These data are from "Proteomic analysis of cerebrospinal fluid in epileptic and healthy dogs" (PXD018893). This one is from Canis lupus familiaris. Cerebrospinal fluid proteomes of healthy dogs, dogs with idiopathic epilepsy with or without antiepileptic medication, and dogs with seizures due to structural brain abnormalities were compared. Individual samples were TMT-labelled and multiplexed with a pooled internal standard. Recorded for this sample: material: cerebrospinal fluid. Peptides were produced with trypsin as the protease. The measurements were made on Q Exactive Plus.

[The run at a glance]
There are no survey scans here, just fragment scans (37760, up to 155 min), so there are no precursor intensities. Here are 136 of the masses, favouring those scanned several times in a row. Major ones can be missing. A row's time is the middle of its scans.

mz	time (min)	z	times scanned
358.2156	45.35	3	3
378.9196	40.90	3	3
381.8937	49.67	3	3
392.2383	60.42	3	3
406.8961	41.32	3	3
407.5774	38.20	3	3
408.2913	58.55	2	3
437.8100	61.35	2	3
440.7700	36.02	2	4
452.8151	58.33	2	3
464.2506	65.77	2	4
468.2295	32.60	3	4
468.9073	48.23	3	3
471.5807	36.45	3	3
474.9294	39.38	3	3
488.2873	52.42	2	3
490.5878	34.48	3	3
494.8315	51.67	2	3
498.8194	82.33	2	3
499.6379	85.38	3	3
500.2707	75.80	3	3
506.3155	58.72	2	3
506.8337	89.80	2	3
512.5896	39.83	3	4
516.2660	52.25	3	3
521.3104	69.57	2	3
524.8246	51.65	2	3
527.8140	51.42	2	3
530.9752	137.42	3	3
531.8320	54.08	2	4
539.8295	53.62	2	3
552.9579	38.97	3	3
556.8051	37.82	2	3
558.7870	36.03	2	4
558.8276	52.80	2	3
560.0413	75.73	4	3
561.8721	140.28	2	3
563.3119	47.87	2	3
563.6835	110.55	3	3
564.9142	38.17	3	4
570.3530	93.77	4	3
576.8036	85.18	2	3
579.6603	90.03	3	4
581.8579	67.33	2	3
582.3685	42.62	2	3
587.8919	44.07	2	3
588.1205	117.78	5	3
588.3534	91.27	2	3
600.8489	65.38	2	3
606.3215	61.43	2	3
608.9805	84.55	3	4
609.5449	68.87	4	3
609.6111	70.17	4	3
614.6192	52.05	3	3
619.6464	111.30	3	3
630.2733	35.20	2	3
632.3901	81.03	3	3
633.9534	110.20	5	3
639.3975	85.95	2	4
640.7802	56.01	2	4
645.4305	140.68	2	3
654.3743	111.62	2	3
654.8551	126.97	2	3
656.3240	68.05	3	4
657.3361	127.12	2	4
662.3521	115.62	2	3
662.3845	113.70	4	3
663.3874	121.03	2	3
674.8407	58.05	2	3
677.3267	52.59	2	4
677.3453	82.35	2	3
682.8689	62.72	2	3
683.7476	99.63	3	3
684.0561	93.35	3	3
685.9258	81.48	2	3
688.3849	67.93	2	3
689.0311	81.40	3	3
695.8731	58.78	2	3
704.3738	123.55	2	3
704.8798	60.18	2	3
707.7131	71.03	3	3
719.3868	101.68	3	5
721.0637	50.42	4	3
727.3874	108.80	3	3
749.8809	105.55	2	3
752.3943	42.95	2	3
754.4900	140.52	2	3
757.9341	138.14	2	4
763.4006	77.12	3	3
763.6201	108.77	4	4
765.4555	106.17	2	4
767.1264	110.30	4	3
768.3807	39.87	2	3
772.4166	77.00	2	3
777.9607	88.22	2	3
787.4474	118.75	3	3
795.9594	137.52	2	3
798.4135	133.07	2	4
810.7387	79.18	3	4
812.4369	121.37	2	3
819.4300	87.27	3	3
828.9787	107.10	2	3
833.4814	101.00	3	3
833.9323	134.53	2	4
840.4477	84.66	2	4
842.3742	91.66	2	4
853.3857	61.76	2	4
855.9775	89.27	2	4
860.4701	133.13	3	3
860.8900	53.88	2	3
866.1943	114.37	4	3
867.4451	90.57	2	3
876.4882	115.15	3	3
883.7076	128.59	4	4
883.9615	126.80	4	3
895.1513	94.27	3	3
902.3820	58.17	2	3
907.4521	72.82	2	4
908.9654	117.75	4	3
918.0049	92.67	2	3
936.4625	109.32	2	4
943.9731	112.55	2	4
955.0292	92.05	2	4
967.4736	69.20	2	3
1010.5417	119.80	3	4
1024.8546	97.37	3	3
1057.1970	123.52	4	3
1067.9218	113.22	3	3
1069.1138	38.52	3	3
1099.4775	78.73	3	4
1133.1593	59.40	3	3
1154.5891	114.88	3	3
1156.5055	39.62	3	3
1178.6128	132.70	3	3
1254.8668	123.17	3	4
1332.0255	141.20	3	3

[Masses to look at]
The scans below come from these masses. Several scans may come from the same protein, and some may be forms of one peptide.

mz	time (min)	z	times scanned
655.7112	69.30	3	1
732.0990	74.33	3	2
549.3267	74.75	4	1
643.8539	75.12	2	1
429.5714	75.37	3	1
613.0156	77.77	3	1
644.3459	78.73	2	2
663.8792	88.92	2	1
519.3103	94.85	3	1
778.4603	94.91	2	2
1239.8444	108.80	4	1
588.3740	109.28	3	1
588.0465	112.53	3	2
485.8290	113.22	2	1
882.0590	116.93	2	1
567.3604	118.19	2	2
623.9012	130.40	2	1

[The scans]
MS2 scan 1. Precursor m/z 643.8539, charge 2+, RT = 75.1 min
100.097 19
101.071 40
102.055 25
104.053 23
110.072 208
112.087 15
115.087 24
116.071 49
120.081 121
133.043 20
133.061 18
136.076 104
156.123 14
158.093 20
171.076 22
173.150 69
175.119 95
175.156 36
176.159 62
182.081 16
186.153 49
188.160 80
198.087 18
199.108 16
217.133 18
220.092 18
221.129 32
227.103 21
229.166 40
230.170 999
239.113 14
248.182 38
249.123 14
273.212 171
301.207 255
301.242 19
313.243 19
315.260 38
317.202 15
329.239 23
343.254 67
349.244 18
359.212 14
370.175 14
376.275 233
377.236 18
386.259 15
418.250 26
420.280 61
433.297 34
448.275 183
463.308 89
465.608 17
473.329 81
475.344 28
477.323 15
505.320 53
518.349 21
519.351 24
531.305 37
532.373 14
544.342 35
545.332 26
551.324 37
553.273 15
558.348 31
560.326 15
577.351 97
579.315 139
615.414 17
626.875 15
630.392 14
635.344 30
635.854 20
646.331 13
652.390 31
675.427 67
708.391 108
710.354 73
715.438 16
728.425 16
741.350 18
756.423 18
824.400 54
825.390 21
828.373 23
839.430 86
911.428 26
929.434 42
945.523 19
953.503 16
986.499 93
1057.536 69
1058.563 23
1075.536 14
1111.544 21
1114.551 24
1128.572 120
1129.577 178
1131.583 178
Top hit: (tmt)-AFMMNSK(tmt) (prob. 99%)
Peak labels: y1 at 376.28, y2 at 463.31, y3 at 577.35, y4 at 708.39, y5 at 839.43, y6 at 986.50, b1 at 301.21, b2 at 448.28, b3 at 579.32, b4 at 710.35, b5 at 824.40, b6 at 911.43, y3-NH3 at 560.33, a1 at 273.21, a2 at 420.28, a3 at 551.32, precursor-NH3 2+ at 635.34, imm M at 104.05, imm F at 120.08, tag ion at 230.17

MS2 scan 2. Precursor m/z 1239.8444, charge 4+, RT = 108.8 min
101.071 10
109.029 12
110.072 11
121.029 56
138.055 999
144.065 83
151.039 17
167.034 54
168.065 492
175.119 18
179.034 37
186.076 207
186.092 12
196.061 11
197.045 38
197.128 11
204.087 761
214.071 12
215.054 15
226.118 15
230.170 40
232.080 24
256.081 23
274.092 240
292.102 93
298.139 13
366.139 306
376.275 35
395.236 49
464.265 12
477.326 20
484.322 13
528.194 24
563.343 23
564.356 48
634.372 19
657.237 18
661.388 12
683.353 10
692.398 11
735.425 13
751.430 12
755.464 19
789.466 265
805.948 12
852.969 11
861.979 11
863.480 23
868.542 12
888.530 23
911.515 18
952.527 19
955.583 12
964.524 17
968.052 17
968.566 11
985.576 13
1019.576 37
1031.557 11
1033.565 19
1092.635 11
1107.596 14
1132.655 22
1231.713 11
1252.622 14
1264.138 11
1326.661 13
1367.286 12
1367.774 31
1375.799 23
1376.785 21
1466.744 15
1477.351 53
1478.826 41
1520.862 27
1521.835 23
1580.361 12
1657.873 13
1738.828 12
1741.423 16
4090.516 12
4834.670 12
Top hit: (tmt)-VGQLQLSHN(HexNAc4Hex5NeuAc2)LSLVIMVPQSTK(tmt) with an M+1 precursor (prob. 90%)
Peak labels: y1 at 376.28, y2 at 477.33, y3 at 564.36, y5 at 789.47, y5 2+ at 395.24, y6 at 888.53, y7 at 1019.58, y8 at 1132.66, y9 at 1231.71, b5 at 755.46, b6 at 868.54, b7 at 955.58, b8 at 1092.64, b12-H2O 2+ at 751.43, HexNAc fragment at 138.06, HexNAc fragment at 144.07, HexNAc-2H2O at 168.07, HexNAc-H2O at 186.08, HexNAc at 204.09, NeuAc-H2O at 274.09, NeuAc at 292.10, HexHexNAc at 366.14, Hex2HexNAc at 528.19, HexHexNAcNeuAc at 657.24, Y0 2+ at 1375.80, Y1 2+ at 1477.35, internal VP at 197.13, internal PQ at 226.12, imm Q at 101.07, imm H at 110.07, tag ion at 230.17

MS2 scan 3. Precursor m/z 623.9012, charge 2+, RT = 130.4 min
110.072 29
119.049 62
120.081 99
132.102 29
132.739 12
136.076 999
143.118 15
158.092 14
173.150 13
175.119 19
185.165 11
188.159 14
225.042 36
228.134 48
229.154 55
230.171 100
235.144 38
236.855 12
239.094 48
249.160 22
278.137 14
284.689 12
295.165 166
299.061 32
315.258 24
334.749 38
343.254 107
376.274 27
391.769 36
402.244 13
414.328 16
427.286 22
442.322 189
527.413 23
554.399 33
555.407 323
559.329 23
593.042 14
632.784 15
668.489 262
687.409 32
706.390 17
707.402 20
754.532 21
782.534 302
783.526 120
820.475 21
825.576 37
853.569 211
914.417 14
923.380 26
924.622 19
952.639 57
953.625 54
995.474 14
Top hit: (tmt)-LVLLNAVYL (prob. 99%)
Peak labels: y1 at 132.10, y2 at 295.17, b1 at 343.25, b2 at 442.32, b3 at 555.41, b4 at 668.49, b5 at 782.53, b6 at 853.57, b7 at 952.64, a1 at 315.26, a2 at 414.33, a3 at 527.41, a6 at 825.58, internal LN at 228.13, imm Y at 136.08, tag ion at 230.17

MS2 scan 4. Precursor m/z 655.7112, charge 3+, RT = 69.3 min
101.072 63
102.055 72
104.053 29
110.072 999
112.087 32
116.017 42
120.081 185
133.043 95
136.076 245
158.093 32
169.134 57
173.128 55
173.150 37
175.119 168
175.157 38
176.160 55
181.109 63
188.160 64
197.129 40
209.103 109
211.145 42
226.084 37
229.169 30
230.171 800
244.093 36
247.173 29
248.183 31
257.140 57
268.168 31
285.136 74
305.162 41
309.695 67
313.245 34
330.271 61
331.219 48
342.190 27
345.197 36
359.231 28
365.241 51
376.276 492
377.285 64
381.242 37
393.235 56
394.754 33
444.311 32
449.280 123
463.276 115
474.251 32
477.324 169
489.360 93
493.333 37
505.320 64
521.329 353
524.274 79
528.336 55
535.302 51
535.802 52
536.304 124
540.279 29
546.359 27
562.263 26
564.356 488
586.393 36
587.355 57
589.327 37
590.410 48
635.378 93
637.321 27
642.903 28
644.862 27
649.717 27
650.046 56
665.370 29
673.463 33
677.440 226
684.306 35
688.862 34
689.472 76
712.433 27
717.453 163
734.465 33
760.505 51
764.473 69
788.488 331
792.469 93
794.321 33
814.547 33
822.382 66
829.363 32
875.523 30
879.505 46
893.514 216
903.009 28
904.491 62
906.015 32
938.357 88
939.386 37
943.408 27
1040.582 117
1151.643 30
Top hit: K(tmt)YPVAHFTDSTLK(tmt) (prob. 95%)
Peak labels: y1 at 376.28, y2 at 489.36, y3 at 590.41, y4 at 677.44, y5 at 792.47, y6 at 893.51, y7 at 1040.58, y8 2+ at 589.33, b2 at 521.33, b3 2+ at 309.70, b4 at 717.45, b4 2+ at 359.23, b5 at 788.49, b6 2+ at 463.28, y10-H2O 2+ at 665.37, a1 at 330.27, a2 at 493.33, precursor-H2O 3+ at 649.72, internal PV-CO at 169.13, internal AH-CO at 181.11, internal PV at 197.13, internal AH at 209.10, internal HF-CO at 257.14, internal PVA at 268.17, internal HF at 285.14, imm H at 110.07, imm F at 120.08, imm Y at 136.08, tag ion at 230.17, precursor-H2O 3+ M+1 at 650.05

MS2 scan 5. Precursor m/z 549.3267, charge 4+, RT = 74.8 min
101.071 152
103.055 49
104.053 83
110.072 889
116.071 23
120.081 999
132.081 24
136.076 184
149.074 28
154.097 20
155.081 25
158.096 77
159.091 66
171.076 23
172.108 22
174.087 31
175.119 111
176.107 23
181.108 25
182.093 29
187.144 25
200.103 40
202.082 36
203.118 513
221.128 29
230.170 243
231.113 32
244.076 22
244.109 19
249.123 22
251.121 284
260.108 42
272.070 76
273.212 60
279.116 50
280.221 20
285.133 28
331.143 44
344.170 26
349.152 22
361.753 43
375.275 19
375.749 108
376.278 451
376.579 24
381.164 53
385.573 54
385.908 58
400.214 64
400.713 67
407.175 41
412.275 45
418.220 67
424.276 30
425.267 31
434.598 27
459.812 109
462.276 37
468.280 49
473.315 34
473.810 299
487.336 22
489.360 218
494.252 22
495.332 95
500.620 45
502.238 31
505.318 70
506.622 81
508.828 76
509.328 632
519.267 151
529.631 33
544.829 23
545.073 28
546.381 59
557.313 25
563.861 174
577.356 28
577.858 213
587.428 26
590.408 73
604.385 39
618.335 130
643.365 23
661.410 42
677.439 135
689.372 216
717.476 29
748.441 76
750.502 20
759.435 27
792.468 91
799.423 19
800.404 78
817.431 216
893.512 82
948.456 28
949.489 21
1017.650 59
Against scan 4, the neutral mass is about 229.17 Da heavier. The peaks in common include that scan's y1, y2, y3, y4, y5 and y6. Moved by the same mass, divided by the ion's charge: scan 4's b3 2+ to 424.28, b4 2+ to 473.81, b5 to 1017.65, b6 2+ to 577.86.
Top hit: (tmt)-K(tmt)YPVAHFTDSTLK(tmt) (prob. 99%)
Peak labels: y1 at 376.28, y2 at 489.36, y3 at 590.41, y4 at 677.44, y5 at 792.47, y6 at 893.51, b1 at 587.43, b2 2+ at 375.75, b3 2+ at 424.28, b4 2+ at 473.81, b5 at 1017.65, b5 2+ at 509.33, b6 2+ at 577.86, b6 3+ at 385.57, b7 3+ at 434.60, b8 3+ at 468.28, b9 2+ at 759.44, b9 3+ at 506.62, precursor-H2O 4+ at 544.83, precursor-NH3 4+ at 545.07, internal FT-CO at 221.13, internal FT-H2O at 231.11, internal FT at 249.12, internal HF at 285.13, imm H at 110.07, imm F at 120.08, imm Y at 136.08, tag ion at 230.17, b6 3+ M+1 at 385.91

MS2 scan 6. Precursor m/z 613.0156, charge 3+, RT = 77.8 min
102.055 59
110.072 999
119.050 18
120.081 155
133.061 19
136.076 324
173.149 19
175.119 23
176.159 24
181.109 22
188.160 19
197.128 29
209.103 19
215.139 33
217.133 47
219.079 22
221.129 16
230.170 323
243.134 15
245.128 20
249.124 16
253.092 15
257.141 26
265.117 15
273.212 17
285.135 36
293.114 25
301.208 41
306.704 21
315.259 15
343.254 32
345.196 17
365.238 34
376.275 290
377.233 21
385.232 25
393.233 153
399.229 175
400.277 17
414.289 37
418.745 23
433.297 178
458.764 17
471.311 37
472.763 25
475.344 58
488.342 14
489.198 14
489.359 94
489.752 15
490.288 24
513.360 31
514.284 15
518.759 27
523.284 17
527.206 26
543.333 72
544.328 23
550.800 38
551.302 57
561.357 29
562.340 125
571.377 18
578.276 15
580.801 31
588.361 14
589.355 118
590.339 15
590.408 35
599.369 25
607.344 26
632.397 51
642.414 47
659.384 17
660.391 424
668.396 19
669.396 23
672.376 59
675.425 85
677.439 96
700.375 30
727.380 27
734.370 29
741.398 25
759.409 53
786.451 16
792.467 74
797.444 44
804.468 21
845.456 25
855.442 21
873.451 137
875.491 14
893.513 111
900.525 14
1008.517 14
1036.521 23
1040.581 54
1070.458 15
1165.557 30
Relative to scan 4, this peptide measures about 128.09 Da lighter. The peaks in common include that scan's y1, y2, y3, y4, y5, y6 and y7. Shifted by that mass, divided by the ion's charge: scan 4's b2 to 393.23 (b1 here), b4 to 589.36 (b3 here), b5 to 660.39 (b4 here), b6 2+ to 399.23 (b5 2+ here).
Top hit: (tmt)-YPVAHFTDSTLK(tmt) (prob. 99%)
Peak labels: y1 at 376.28, y2 at 489.36, y3 at 590.41, y4 at 677.44, y5 at 792.47, y6 at 893.51, y7 at 1040.58, b1 at 393.23, b2 at 490.29, b3 at 589.36, b4 at 660.39, b5 at 797.44, b5 2+ at 399.23, b6 2+ at 472.76, b7 2+ at 523.28, b8 2+ at 580.80, b7-H2O 2+ at 514.28, a1 at 365.24, a3 at 561.36, a4 at 632.40, internal AH-CO at 181.11, internal PV at 197.13, internal AH at 209.10, internal TL at 215.14, internal FT-CO at 221.13, internal FT at 249.12, internal HF-CO at 257.14, internal HF at 285.14, imm H at 110.07, imm F at 120.08, imm Y at 136.08, tag ion at 230.17
Apparently also in the isolation window: (tmt)-ALEESNYELEGK(tmt), 3+, precursor 613.99. Ions: b2 at 414.29, y2 at 433.30, b3 at 543.33, y3 at 562.34, b4 at 672.38, y4 at 675.43, b5 at 759.41, y5 at 804.47, b6 at 873.45, b7 at 1036.52, b8 at 1165.56

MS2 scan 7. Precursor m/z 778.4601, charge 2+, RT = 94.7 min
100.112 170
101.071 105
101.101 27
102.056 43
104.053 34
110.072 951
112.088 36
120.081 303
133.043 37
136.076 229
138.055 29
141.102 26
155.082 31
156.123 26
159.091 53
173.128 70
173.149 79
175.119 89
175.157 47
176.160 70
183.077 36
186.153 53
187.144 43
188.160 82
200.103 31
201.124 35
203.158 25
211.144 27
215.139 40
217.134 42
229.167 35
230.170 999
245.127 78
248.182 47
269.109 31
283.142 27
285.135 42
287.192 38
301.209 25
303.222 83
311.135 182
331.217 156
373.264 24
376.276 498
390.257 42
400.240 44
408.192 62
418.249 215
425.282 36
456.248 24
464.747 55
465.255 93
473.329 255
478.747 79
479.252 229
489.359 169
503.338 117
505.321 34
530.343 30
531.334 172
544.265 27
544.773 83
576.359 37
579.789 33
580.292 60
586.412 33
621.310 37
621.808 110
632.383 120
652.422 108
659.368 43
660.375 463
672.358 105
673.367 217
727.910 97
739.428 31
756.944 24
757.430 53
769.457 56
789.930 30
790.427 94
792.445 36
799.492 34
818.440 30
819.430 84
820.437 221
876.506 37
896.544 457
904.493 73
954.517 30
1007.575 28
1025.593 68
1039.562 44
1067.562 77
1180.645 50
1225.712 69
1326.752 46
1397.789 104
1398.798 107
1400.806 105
Top hit: (tmt)-TSLEPFYLK(tmt) (prob. 99%)
Peak labels: y1 at 376.28, y2 at 489.36, y3 at 652.42, y4 at 799.49, y5 at 896.54, y6 at 1025.59, y8 at 1225.71, b1 at 331.22, b2 at 418.25, b3 at 531.33, b4 at 660.38, b5 at 757.43, b6 at 904.49, b7 at 1067.56, b8 at 1180.65, y6-H2O at 1007.58, b2-H2O at 400.24, a1 at 303.22, a2 at 390.26, a3 at 503.34, a4 at 632.38, a6 at 876.51, a7 at 1039.56, precursor-H2O 2+ at 769.46, internal PFY at 408.19, imm E at 102.06, imm F at 120.08, imm Y at 136.08, tag ion at 230.17

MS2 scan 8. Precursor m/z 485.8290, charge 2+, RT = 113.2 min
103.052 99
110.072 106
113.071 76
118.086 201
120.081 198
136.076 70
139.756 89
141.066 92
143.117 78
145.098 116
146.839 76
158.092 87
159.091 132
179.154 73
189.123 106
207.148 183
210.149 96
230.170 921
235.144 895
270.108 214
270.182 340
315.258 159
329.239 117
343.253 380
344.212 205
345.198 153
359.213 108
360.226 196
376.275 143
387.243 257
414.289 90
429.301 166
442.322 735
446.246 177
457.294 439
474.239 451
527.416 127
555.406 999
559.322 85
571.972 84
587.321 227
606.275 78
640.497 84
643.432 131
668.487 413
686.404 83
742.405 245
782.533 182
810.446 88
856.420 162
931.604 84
Relative to scan 3, this peptide measures about 276.14 Da lighter. The peaks in common include scan 3's b1, b2, b3, b4 and b5.
Top hit: (tmt)-LVLLNAV (prob. 98%)
Peak labels: y1 at 118.09, y2 at 189.12, b1 at 343.25, b2 at 442.32, b3 at 555.41, b4 at 668.49, b5 at 782.53, a1 at 315.26, a3 at 527.42, a4 at 640.50, tag ion at 230.17

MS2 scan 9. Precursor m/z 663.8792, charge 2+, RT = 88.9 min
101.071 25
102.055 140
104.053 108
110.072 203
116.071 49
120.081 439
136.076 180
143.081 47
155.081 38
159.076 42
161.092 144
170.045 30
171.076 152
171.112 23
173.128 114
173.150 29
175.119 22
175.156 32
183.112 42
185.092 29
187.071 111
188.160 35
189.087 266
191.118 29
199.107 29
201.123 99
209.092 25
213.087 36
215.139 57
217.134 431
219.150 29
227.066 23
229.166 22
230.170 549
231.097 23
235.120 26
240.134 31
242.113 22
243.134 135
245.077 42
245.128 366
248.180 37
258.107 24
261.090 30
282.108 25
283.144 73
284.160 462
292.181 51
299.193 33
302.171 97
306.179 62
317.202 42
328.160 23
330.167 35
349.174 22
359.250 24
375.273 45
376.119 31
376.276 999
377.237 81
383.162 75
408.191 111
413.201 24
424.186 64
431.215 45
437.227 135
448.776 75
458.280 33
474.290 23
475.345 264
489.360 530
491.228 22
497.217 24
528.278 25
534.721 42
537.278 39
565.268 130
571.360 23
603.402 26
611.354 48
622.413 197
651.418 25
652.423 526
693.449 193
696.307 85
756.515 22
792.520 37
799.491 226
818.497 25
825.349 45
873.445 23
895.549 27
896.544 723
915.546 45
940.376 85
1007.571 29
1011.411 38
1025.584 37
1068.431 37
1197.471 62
Compared with scan 7, the neutral mass is about 229.16 Da lighter. The peaks in common include scan 7's y1, y2, y3, y4, y5 and y6. Shifted by that mass: scan 7's b2 to 189.09, b3 to 302.17, b4 to 431.22.
Top hit: TSLEPFYLK(tmt) (prob. 99%)
Peak labels: y1 at 376.28, y2 at 489.36, y3 at 652.42, y4 at 799.49, y5 at 896.54, y5 2+ at 448.78, y6 at 1025.58, b2 at 189.09, b3 at 302.17, b4 at 431.22, y1-NH3 at 359.25, y6-H2O at 1007.57, b2-H2O at 171.08, b3-H2O at 284.16, b4-H2O at 413.20, a2 at 161.09, internal SL-CO at 173.13, internal SL-H2O at 183.11, internal SL at 201.12, internal LE-CO at 215.14, internal PF-CO at 217.13, internal LE at 243.13, internal PF at 245.13, internal SLE at 330.17, internal PFY at 408.19, imm E at 102.06, imm F at 120.08, imm Y at 136.08, tag ion at 230.17

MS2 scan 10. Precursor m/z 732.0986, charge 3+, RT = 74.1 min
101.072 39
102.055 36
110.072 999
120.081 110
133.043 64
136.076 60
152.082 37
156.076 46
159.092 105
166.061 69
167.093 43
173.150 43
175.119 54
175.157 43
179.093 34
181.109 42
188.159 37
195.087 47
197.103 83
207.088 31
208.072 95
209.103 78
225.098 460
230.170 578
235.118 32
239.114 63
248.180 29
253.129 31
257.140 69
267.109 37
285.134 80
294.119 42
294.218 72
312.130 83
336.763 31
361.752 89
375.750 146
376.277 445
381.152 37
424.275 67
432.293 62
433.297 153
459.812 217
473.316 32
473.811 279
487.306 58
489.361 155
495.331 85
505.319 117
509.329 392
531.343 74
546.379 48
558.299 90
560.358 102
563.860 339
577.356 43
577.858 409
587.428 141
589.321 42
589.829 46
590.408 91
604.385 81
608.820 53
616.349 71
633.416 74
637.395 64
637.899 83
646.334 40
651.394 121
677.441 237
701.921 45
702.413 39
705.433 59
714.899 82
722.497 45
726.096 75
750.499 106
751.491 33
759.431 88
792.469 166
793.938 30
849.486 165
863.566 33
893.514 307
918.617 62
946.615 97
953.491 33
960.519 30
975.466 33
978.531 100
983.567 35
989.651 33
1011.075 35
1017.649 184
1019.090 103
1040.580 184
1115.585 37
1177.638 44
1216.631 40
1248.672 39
Same neutral mass as scan 5, in a different charge state. Shared peaks include that scan's b6 2+, b9 2+, y1, y2, y3, y4, y5 and y6.
Top hit: (tmt)-K(tmt)YPVAHFTDSTLK(tmt) (prob. 99%)
Peak labels: y1 at 376.28, y2 at 489.36, y3 at 590.41, y4 at 677.44, y5 at 792.47, y6 at 893.51, y7 at 1040.58, y8 at 1177.64, y8 2+ at 589.32, y9 at 1248.67, b1 at 587.43, b1 2+ at 294.22, b2 at 750.50, b2 2+ at 375.75, b3 2+ at 424.28, b4 at 946.62, b4 2+ at 473.81, b5 at 1017.65, b5 2+ at 509.33, b6 2+ at 577.86, b7 2+ at 651.39, b8 2+ at 701.92, b9 2+ at 759.43, b10-H2O 2+ at 793.94, a2 at 722.50, a4 at 918.62, a5 at 989.65, precursor-H2O 3+ at 726.10, internal AH-CO at 181.11, internal AH at 209.10, internal HF-CO at 257.14, internal HF at 285.13, imm H at 110.07, imm F at 120.08, imm Y at 136.08, tag ion at 230.17

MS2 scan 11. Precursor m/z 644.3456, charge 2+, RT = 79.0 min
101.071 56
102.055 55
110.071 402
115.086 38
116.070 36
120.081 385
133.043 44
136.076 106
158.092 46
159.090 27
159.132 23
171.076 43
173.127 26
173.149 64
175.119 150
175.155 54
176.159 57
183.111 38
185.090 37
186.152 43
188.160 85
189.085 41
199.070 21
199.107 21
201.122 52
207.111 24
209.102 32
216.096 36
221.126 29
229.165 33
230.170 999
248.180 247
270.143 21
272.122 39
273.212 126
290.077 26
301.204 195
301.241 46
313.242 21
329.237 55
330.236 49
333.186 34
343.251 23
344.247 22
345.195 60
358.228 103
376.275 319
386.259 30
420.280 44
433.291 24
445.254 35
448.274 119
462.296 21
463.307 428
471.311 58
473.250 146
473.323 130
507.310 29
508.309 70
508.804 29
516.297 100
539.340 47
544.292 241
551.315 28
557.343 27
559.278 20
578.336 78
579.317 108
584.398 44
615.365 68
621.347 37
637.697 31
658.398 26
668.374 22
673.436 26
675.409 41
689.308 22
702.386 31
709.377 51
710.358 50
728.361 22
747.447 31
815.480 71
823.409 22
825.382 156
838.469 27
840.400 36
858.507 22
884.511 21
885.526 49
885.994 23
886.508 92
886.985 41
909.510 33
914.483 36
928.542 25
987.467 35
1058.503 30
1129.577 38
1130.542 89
Against scan 1, the neutral mass is about 0.98 Da heavier. The peaks in common include that scan's b1, b2, b3, b4, y1 and y2. Shifted by that mass: scan 1's b5 to 825.38, y3 to 578.34, y4 to 709.38, y5 to 840.40, y6 to 987.47.
Top hit: (tmt)-AFMMN(deam)SK(tmt) (prob. 99%)
Peak labels: y1 at 376.28, y2 at 463.31, y3 at 578.34, y4 at 709.38, y5 at 840.40, y6 at 987.47, b1 at 301.20, b2 at 448.27, b3 at 579.32, b4 at 710.36, b5 at 825.38, a1 at 273.21, a2 at 420.28, a3 at 551.32, imm F at 120.08, tag ion at 230.17

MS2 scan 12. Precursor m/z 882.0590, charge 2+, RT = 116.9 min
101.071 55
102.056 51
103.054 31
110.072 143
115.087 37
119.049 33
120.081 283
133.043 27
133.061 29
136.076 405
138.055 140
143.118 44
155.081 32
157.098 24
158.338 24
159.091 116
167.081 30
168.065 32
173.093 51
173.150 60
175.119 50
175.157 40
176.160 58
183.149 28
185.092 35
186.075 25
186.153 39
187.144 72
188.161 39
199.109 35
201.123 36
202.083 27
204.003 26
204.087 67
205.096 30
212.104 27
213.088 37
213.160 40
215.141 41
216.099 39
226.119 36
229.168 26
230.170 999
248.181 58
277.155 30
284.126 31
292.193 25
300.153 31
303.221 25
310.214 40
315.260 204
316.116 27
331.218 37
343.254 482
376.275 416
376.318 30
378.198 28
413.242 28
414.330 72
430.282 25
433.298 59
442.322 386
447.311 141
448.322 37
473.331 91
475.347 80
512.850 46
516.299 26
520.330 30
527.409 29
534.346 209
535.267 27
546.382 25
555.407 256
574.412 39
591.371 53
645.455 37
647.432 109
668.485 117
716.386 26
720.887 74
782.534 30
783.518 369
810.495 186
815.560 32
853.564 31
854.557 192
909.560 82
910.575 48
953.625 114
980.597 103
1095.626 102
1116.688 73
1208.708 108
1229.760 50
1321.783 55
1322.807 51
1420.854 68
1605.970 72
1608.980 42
Relative to scan 3, the neutral mass is about 516.32 Da heavier. Shared peaks include that scan's b1, b2, b3 and b4.
Top hit: (tmt)-LVLLN(deam)AVYLSAK(tmt) (prob. 99%)
Peak labels: y1 at 376.28, y2 at 447.31, y3 at 534.35, y4 at 647.43, y5 at 810.50, y6 at 909.56, y7 at 980.60, y8 at 1095.63, y9 at 1208.71, y10 at 1321.78, y11 at 1420.85, b1 at 343.25, b2 at 442.32, b3 at 555.41, b4 at 668.49, b5 at 783.52, b6 at 854.56, b7 at 953.63, b8 at 1116.69, b9 at 1229.76, y2-NH3 at 430.28, a1 at 315.26, a2 at 414.33, a3 at 527.41, internal LS at 201.12, internal VL at 213.16, internal YL at 277.16, internal LN(deam)A at 300.15, internal LLN(deam)A at 413.24, imm Y at 136.08, tag ion at 230.17

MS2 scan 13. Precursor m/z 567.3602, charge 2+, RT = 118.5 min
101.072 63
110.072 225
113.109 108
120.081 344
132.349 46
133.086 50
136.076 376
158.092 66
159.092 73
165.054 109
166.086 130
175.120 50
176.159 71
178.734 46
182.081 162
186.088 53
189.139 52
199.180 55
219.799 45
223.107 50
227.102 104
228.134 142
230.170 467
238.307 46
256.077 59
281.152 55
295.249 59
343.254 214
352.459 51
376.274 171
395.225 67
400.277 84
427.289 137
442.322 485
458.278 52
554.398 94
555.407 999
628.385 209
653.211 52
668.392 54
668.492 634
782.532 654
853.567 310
Compared with scan 3, the neutral mass is about 113.08 Da lighter. Shared peaks include scan 3's b1, b2, b3, b4, b5 and b6. Shifted by that mass: that scan's y2 to 182.08 (y1 here).
Top hit: (tmt)-LVLLNAVY (prob. 99%)
Peak labels: y1 at 182.08, y2 at 281.15, b1 at 343.25, b2 at 442.32, b3 at 555.41, b4 at 668.49, b5 at 782.53, b6 at 853.57, internal NA-CO at 158.09, internal NA at 186.09, internal LN at 228.13, imm Y at 136.08, tag ion at 230.17

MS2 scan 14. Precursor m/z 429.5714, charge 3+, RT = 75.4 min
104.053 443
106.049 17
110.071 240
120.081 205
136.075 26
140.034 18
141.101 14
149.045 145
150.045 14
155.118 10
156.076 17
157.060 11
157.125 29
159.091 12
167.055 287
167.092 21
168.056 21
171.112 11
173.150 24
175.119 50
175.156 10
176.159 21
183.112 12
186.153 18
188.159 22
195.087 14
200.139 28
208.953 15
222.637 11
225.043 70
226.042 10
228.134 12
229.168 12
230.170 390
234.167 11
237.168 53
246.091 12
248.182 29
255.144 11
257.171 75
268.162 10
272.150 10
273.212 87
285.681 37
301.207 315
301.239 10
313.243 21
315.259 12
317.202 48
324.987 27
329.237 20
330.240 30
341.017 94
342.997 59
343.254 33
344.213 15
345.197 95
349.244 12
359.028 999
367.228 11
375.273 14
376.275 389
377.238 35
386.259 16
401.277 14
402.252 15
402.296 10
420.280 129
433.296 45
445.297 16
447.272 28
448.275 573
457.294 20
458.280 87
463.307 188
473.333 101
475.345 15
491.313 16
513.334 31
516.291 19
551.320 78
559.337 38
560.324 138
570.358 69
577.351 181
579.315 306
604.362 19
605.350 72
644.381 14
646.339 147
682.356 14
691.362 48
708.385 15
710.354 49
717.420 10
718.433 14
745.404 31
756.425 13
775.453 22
The same neutral mass as scan 1, in a different charge state and at about the same time. The peaks in common include that scan's b1, b2, b3, b4, y1, y2, y3 and y4.
Top hit: (tmt)-AFMMNSK(tmt) (prob. 99%)
Peak labels: y1 at 376.28, y2 at 463.31, y3 at 577.35, y4 at 708.39, b1 at 301.21, b2 at 448.28, b3 at 579.32, b4 at 710.35, y2-H2O at 445.30, y3-H2O at 559.34, y3-NH3 at 560.32, y4-NH3 at 691.36, a1 at 273.21, a2 at 420.28, a3 at 551.32, a4 at 682.36, internal MN at 246.09, imm M at 104.05, imm F at 120.08, tag ion at 230.17

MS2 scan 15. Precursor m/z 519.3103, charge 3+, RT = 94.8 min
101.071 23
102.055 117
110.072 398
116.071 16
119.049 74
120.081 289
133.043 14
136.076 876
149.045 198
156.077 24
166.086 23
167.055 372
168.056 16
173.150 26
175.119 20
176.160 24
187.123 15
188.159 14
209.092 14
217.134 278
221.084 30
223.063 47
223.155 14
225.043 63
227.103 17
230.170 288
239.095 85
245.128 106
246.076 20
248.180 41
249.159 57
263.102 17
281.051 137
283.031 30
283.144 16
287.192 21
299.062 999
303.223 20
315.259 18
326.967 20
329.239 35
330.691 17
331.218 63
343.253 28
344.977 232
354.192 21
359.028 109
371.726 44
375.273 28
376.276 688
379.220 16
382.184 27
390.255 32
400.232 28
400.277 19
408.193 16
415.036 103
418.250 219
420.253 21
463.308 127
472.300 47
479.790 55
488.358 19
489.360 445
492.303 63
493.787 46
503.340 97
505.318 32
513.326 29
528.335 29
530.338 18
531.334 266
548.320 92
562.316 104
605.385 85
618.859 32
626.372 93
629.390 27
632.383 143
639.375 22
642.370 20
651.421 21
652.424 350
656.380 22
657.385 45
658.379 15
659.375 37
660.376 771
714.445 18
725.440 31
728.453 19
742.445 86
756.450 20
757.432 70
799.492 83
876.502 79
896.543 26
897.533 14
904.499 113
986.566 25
Same neutral mass as scan 7, in a different charge state and at about the same time. The peaks in common include that scan's b4, b5, b6, y1, y2, y3, y4 and y5.
Top hit: (tmt)-TSLEPFYLK(tmt) (prob. 99%)
Peak labels: y1 at 376.28, y2 at 489.36, y3 at 652.42, y4 at 799.49, y5 at 896.54, b1 at 331.22, b2 at 418.25, b3 at 531.33, b4 at 660.38, b5 at 757.43, b6 at 904.50, b3-H2O at 513.33, b4-H2O at 642.37, a1 at 303.22, a2 at 390.26, a3 at 503.34, a4 at 632.38, a6 at 876.50, internal EP-H2O at 209.09, internal PF-CO at 217.13, internal EP at 227.10, internal PF at 245.13, internal PFY at 408.19, imm E at 102.06, imm F at 120.08, imm Y at 136.08, tag ion at 230.17
Apparently also in the isolation window: (tmt)-VYIHPFHLLVYSK(tmt), 4+, precursor 519.31. Ions: y2 at 463.31, b2 at 492.30, b3 at 605.39, y3 at 626.37, y4 at 725.44, b4 at 742.45, b6 at 986.57

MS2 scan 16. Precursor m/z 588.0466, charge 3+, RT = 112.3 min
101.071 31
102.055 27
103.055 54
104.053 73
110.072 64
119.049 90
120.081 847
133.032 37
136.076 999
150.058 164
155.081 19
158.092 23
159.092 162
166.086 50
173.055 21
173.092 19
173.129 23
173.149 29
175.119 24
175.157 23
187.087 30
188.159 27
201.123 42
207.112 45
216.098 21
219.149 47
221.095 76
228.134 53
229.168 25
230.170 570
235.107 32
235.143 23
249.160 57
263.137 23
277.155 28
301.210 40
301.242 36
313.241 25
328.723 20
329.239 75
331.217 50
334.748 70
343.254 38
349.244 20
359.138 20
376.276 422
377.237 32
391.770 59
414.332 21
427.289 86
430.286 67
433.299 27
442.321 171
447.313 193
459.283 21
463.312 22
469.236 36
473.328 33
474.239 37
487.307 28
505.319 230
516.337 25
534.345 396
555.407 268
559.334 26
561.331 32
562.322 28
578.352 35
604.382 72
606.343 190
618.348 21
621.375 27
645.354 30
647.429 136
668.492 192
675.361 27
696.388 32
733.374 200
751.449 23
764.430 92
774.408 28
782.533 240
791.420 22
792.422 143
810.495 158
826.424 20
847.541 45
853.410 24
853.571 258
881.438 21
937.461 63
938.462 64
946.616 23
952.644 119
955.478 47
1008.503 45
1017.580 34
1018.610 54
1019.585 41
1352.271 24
Relative to scan 12, this peptide measures about 0.99 Da lighter. Shared peaks include that scan's b2, b3, b4, y1, y2, y3, y4 and y5. Moved by the same mass: that scan's b5 to 782.53, b6 to 853.57, b7 to 952.64.
Top hit: (tmt)-LVLLNAVYLSAK(tmt) (prob. 99%)
Peak labels: y1 at 376.28, y2 at 447.31, y3 at 534.35, y4 at 647.43, y5 at 810.50, b1 at 343.25, b2 at 442.32, b3 at 555.41, b4 at 668.49, b5 at 782.53, b6 at 853.57, b7 at 952.64, y2-NH3 at 430.29, y3-H2O at 516.34, a2 at 414.33, internal LS-CO at 173.13, internal LS at 201.12, internal LN at 228.13, internal VY-CO at 235.14, internal YL-CO at 249.16, internal VY at 263.14, internal YL at 277.16, imm Y at 136.08, tag ion at 230.17

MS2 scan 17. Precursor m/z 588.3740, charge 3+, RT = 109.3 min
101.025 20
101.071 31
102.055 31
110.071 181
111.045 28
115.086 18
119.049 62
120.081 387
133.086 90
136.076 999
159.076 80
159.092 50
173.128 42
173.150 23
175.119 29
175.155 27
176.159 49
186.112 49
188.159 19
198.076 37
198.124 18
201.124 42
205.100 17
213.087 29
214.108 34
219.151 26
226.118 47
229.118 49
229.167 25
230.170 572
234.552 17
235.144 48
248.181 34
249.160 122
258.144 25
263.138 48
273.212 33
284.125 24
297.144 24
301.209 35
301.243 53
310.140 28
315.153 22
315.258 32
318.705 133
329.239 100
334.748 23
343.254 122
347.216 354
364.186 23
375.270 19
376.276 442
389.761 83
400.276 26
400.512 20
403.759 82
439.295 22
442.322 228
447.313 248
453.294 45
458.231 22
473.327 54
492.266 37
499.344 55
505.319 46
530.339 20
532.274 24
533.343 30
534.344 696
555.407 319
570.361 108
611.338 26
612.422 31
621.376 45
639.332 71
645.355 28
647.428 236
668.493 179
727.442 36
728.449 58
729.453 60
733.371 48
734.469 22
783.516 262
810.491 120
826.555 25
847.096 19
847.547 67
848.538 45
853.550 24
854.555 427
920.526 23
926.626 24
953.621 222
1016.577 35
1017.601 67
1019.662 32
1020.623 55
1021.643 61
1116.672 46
The same neutral mass as scan 12, in a different charge state, but 8 min earlier. Shared peaks include that scan's b5, b6, b7, y1, y2, y3, y4 and y5.
Top hit: (tmt)-LVLLN(deam)AVYLSAK(tmt) (prob. 99%)
Peak labels: y1 at 376.28, y2 at 447.31, y3 at 534.34, y4 at 647.43, y5 at 810.49, b1 at 343.25, b2 at 442.32, b3 at 555.41, b4 at 668.49, b5 at 783.52, b6 at 854.56, b7 at 953.62, a1 at 315.26, a6 at 826.56, internal SA at 159.08, internal LS-CO at 173.13, internal LS at 201.12, internal LN(deam) at 229.12, internal VY-CO at 235.14, internal VY at 263.14, internal YLS at 364.19, imm Y at 136.08, tag ion at 230.17

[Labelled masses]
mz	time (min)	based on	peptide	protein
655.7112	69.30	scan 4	K(tmt)YPVAHFTDSTLK(tmt)	SERPING1
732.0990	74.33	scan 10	(tmt)-K(tmt)YPVAHFTDSTLK(tmt)	SERPING1
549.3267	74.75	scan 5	(tmt)-K(tmt)YPVAHFTDSTLK(tmt)	SERPING1
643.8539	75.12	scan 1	(tmt)-AFMMNSK(tmt)	SERPING1
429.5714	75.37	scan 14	(tmt)-AFMMNSK(tmt)	SERPING1
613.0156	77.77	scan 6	(tmt)-YPVAHFTDSTLK(tmt)	SERPING1
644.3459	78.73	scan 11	(tmt)-AFMMN(deam)SK(tmt)	SERPING1
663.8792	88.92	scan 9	TSLEPFYLK(tmt)	SERPING1
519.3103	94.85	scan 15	(tmt)-TSLEPFYLK(tmt)	SERPING1
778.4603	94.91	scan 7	(tmt)-TSLEPFYLK(tmt)	SERPING1
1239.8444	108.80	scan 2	(tmt)-VGQLQLSHN(HexNAc4Hex5NeuAc2)LSLVIMVPQSTK(tmt) with an M+1 precursor	SERPING1
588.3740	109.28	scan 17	(tmt)-LVLLN(deam)AVYLSAK(tmt)	SERPING1
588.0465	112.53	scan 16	(tmt)-LVLLNAVYLSAK(tmt)	SERPING1
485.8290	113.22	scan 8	(tmt)-LVLLNAV	SERPING1
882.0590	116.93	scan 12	(tmt)-LVLLN(deam)AVYLSAK(tmt)	SERPING1
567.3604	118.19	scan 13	(tmt)-LVLLNAVY	SERPING1
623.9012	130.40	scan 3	(tmt)-LVLLNAVYL	SERPING1

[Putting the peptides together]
- Scans 1, 2, 3, 4, 5, 6, 7, 8, 9, 10, 11, 12, 13, 14, 15, 16 and 17: 9 peptides of Serpin family G member 1 (SERPING1, A0A8P0NZC4). These scans cover residues 415-426, 436-444, 450-469 and 472-492 of its 628 residues.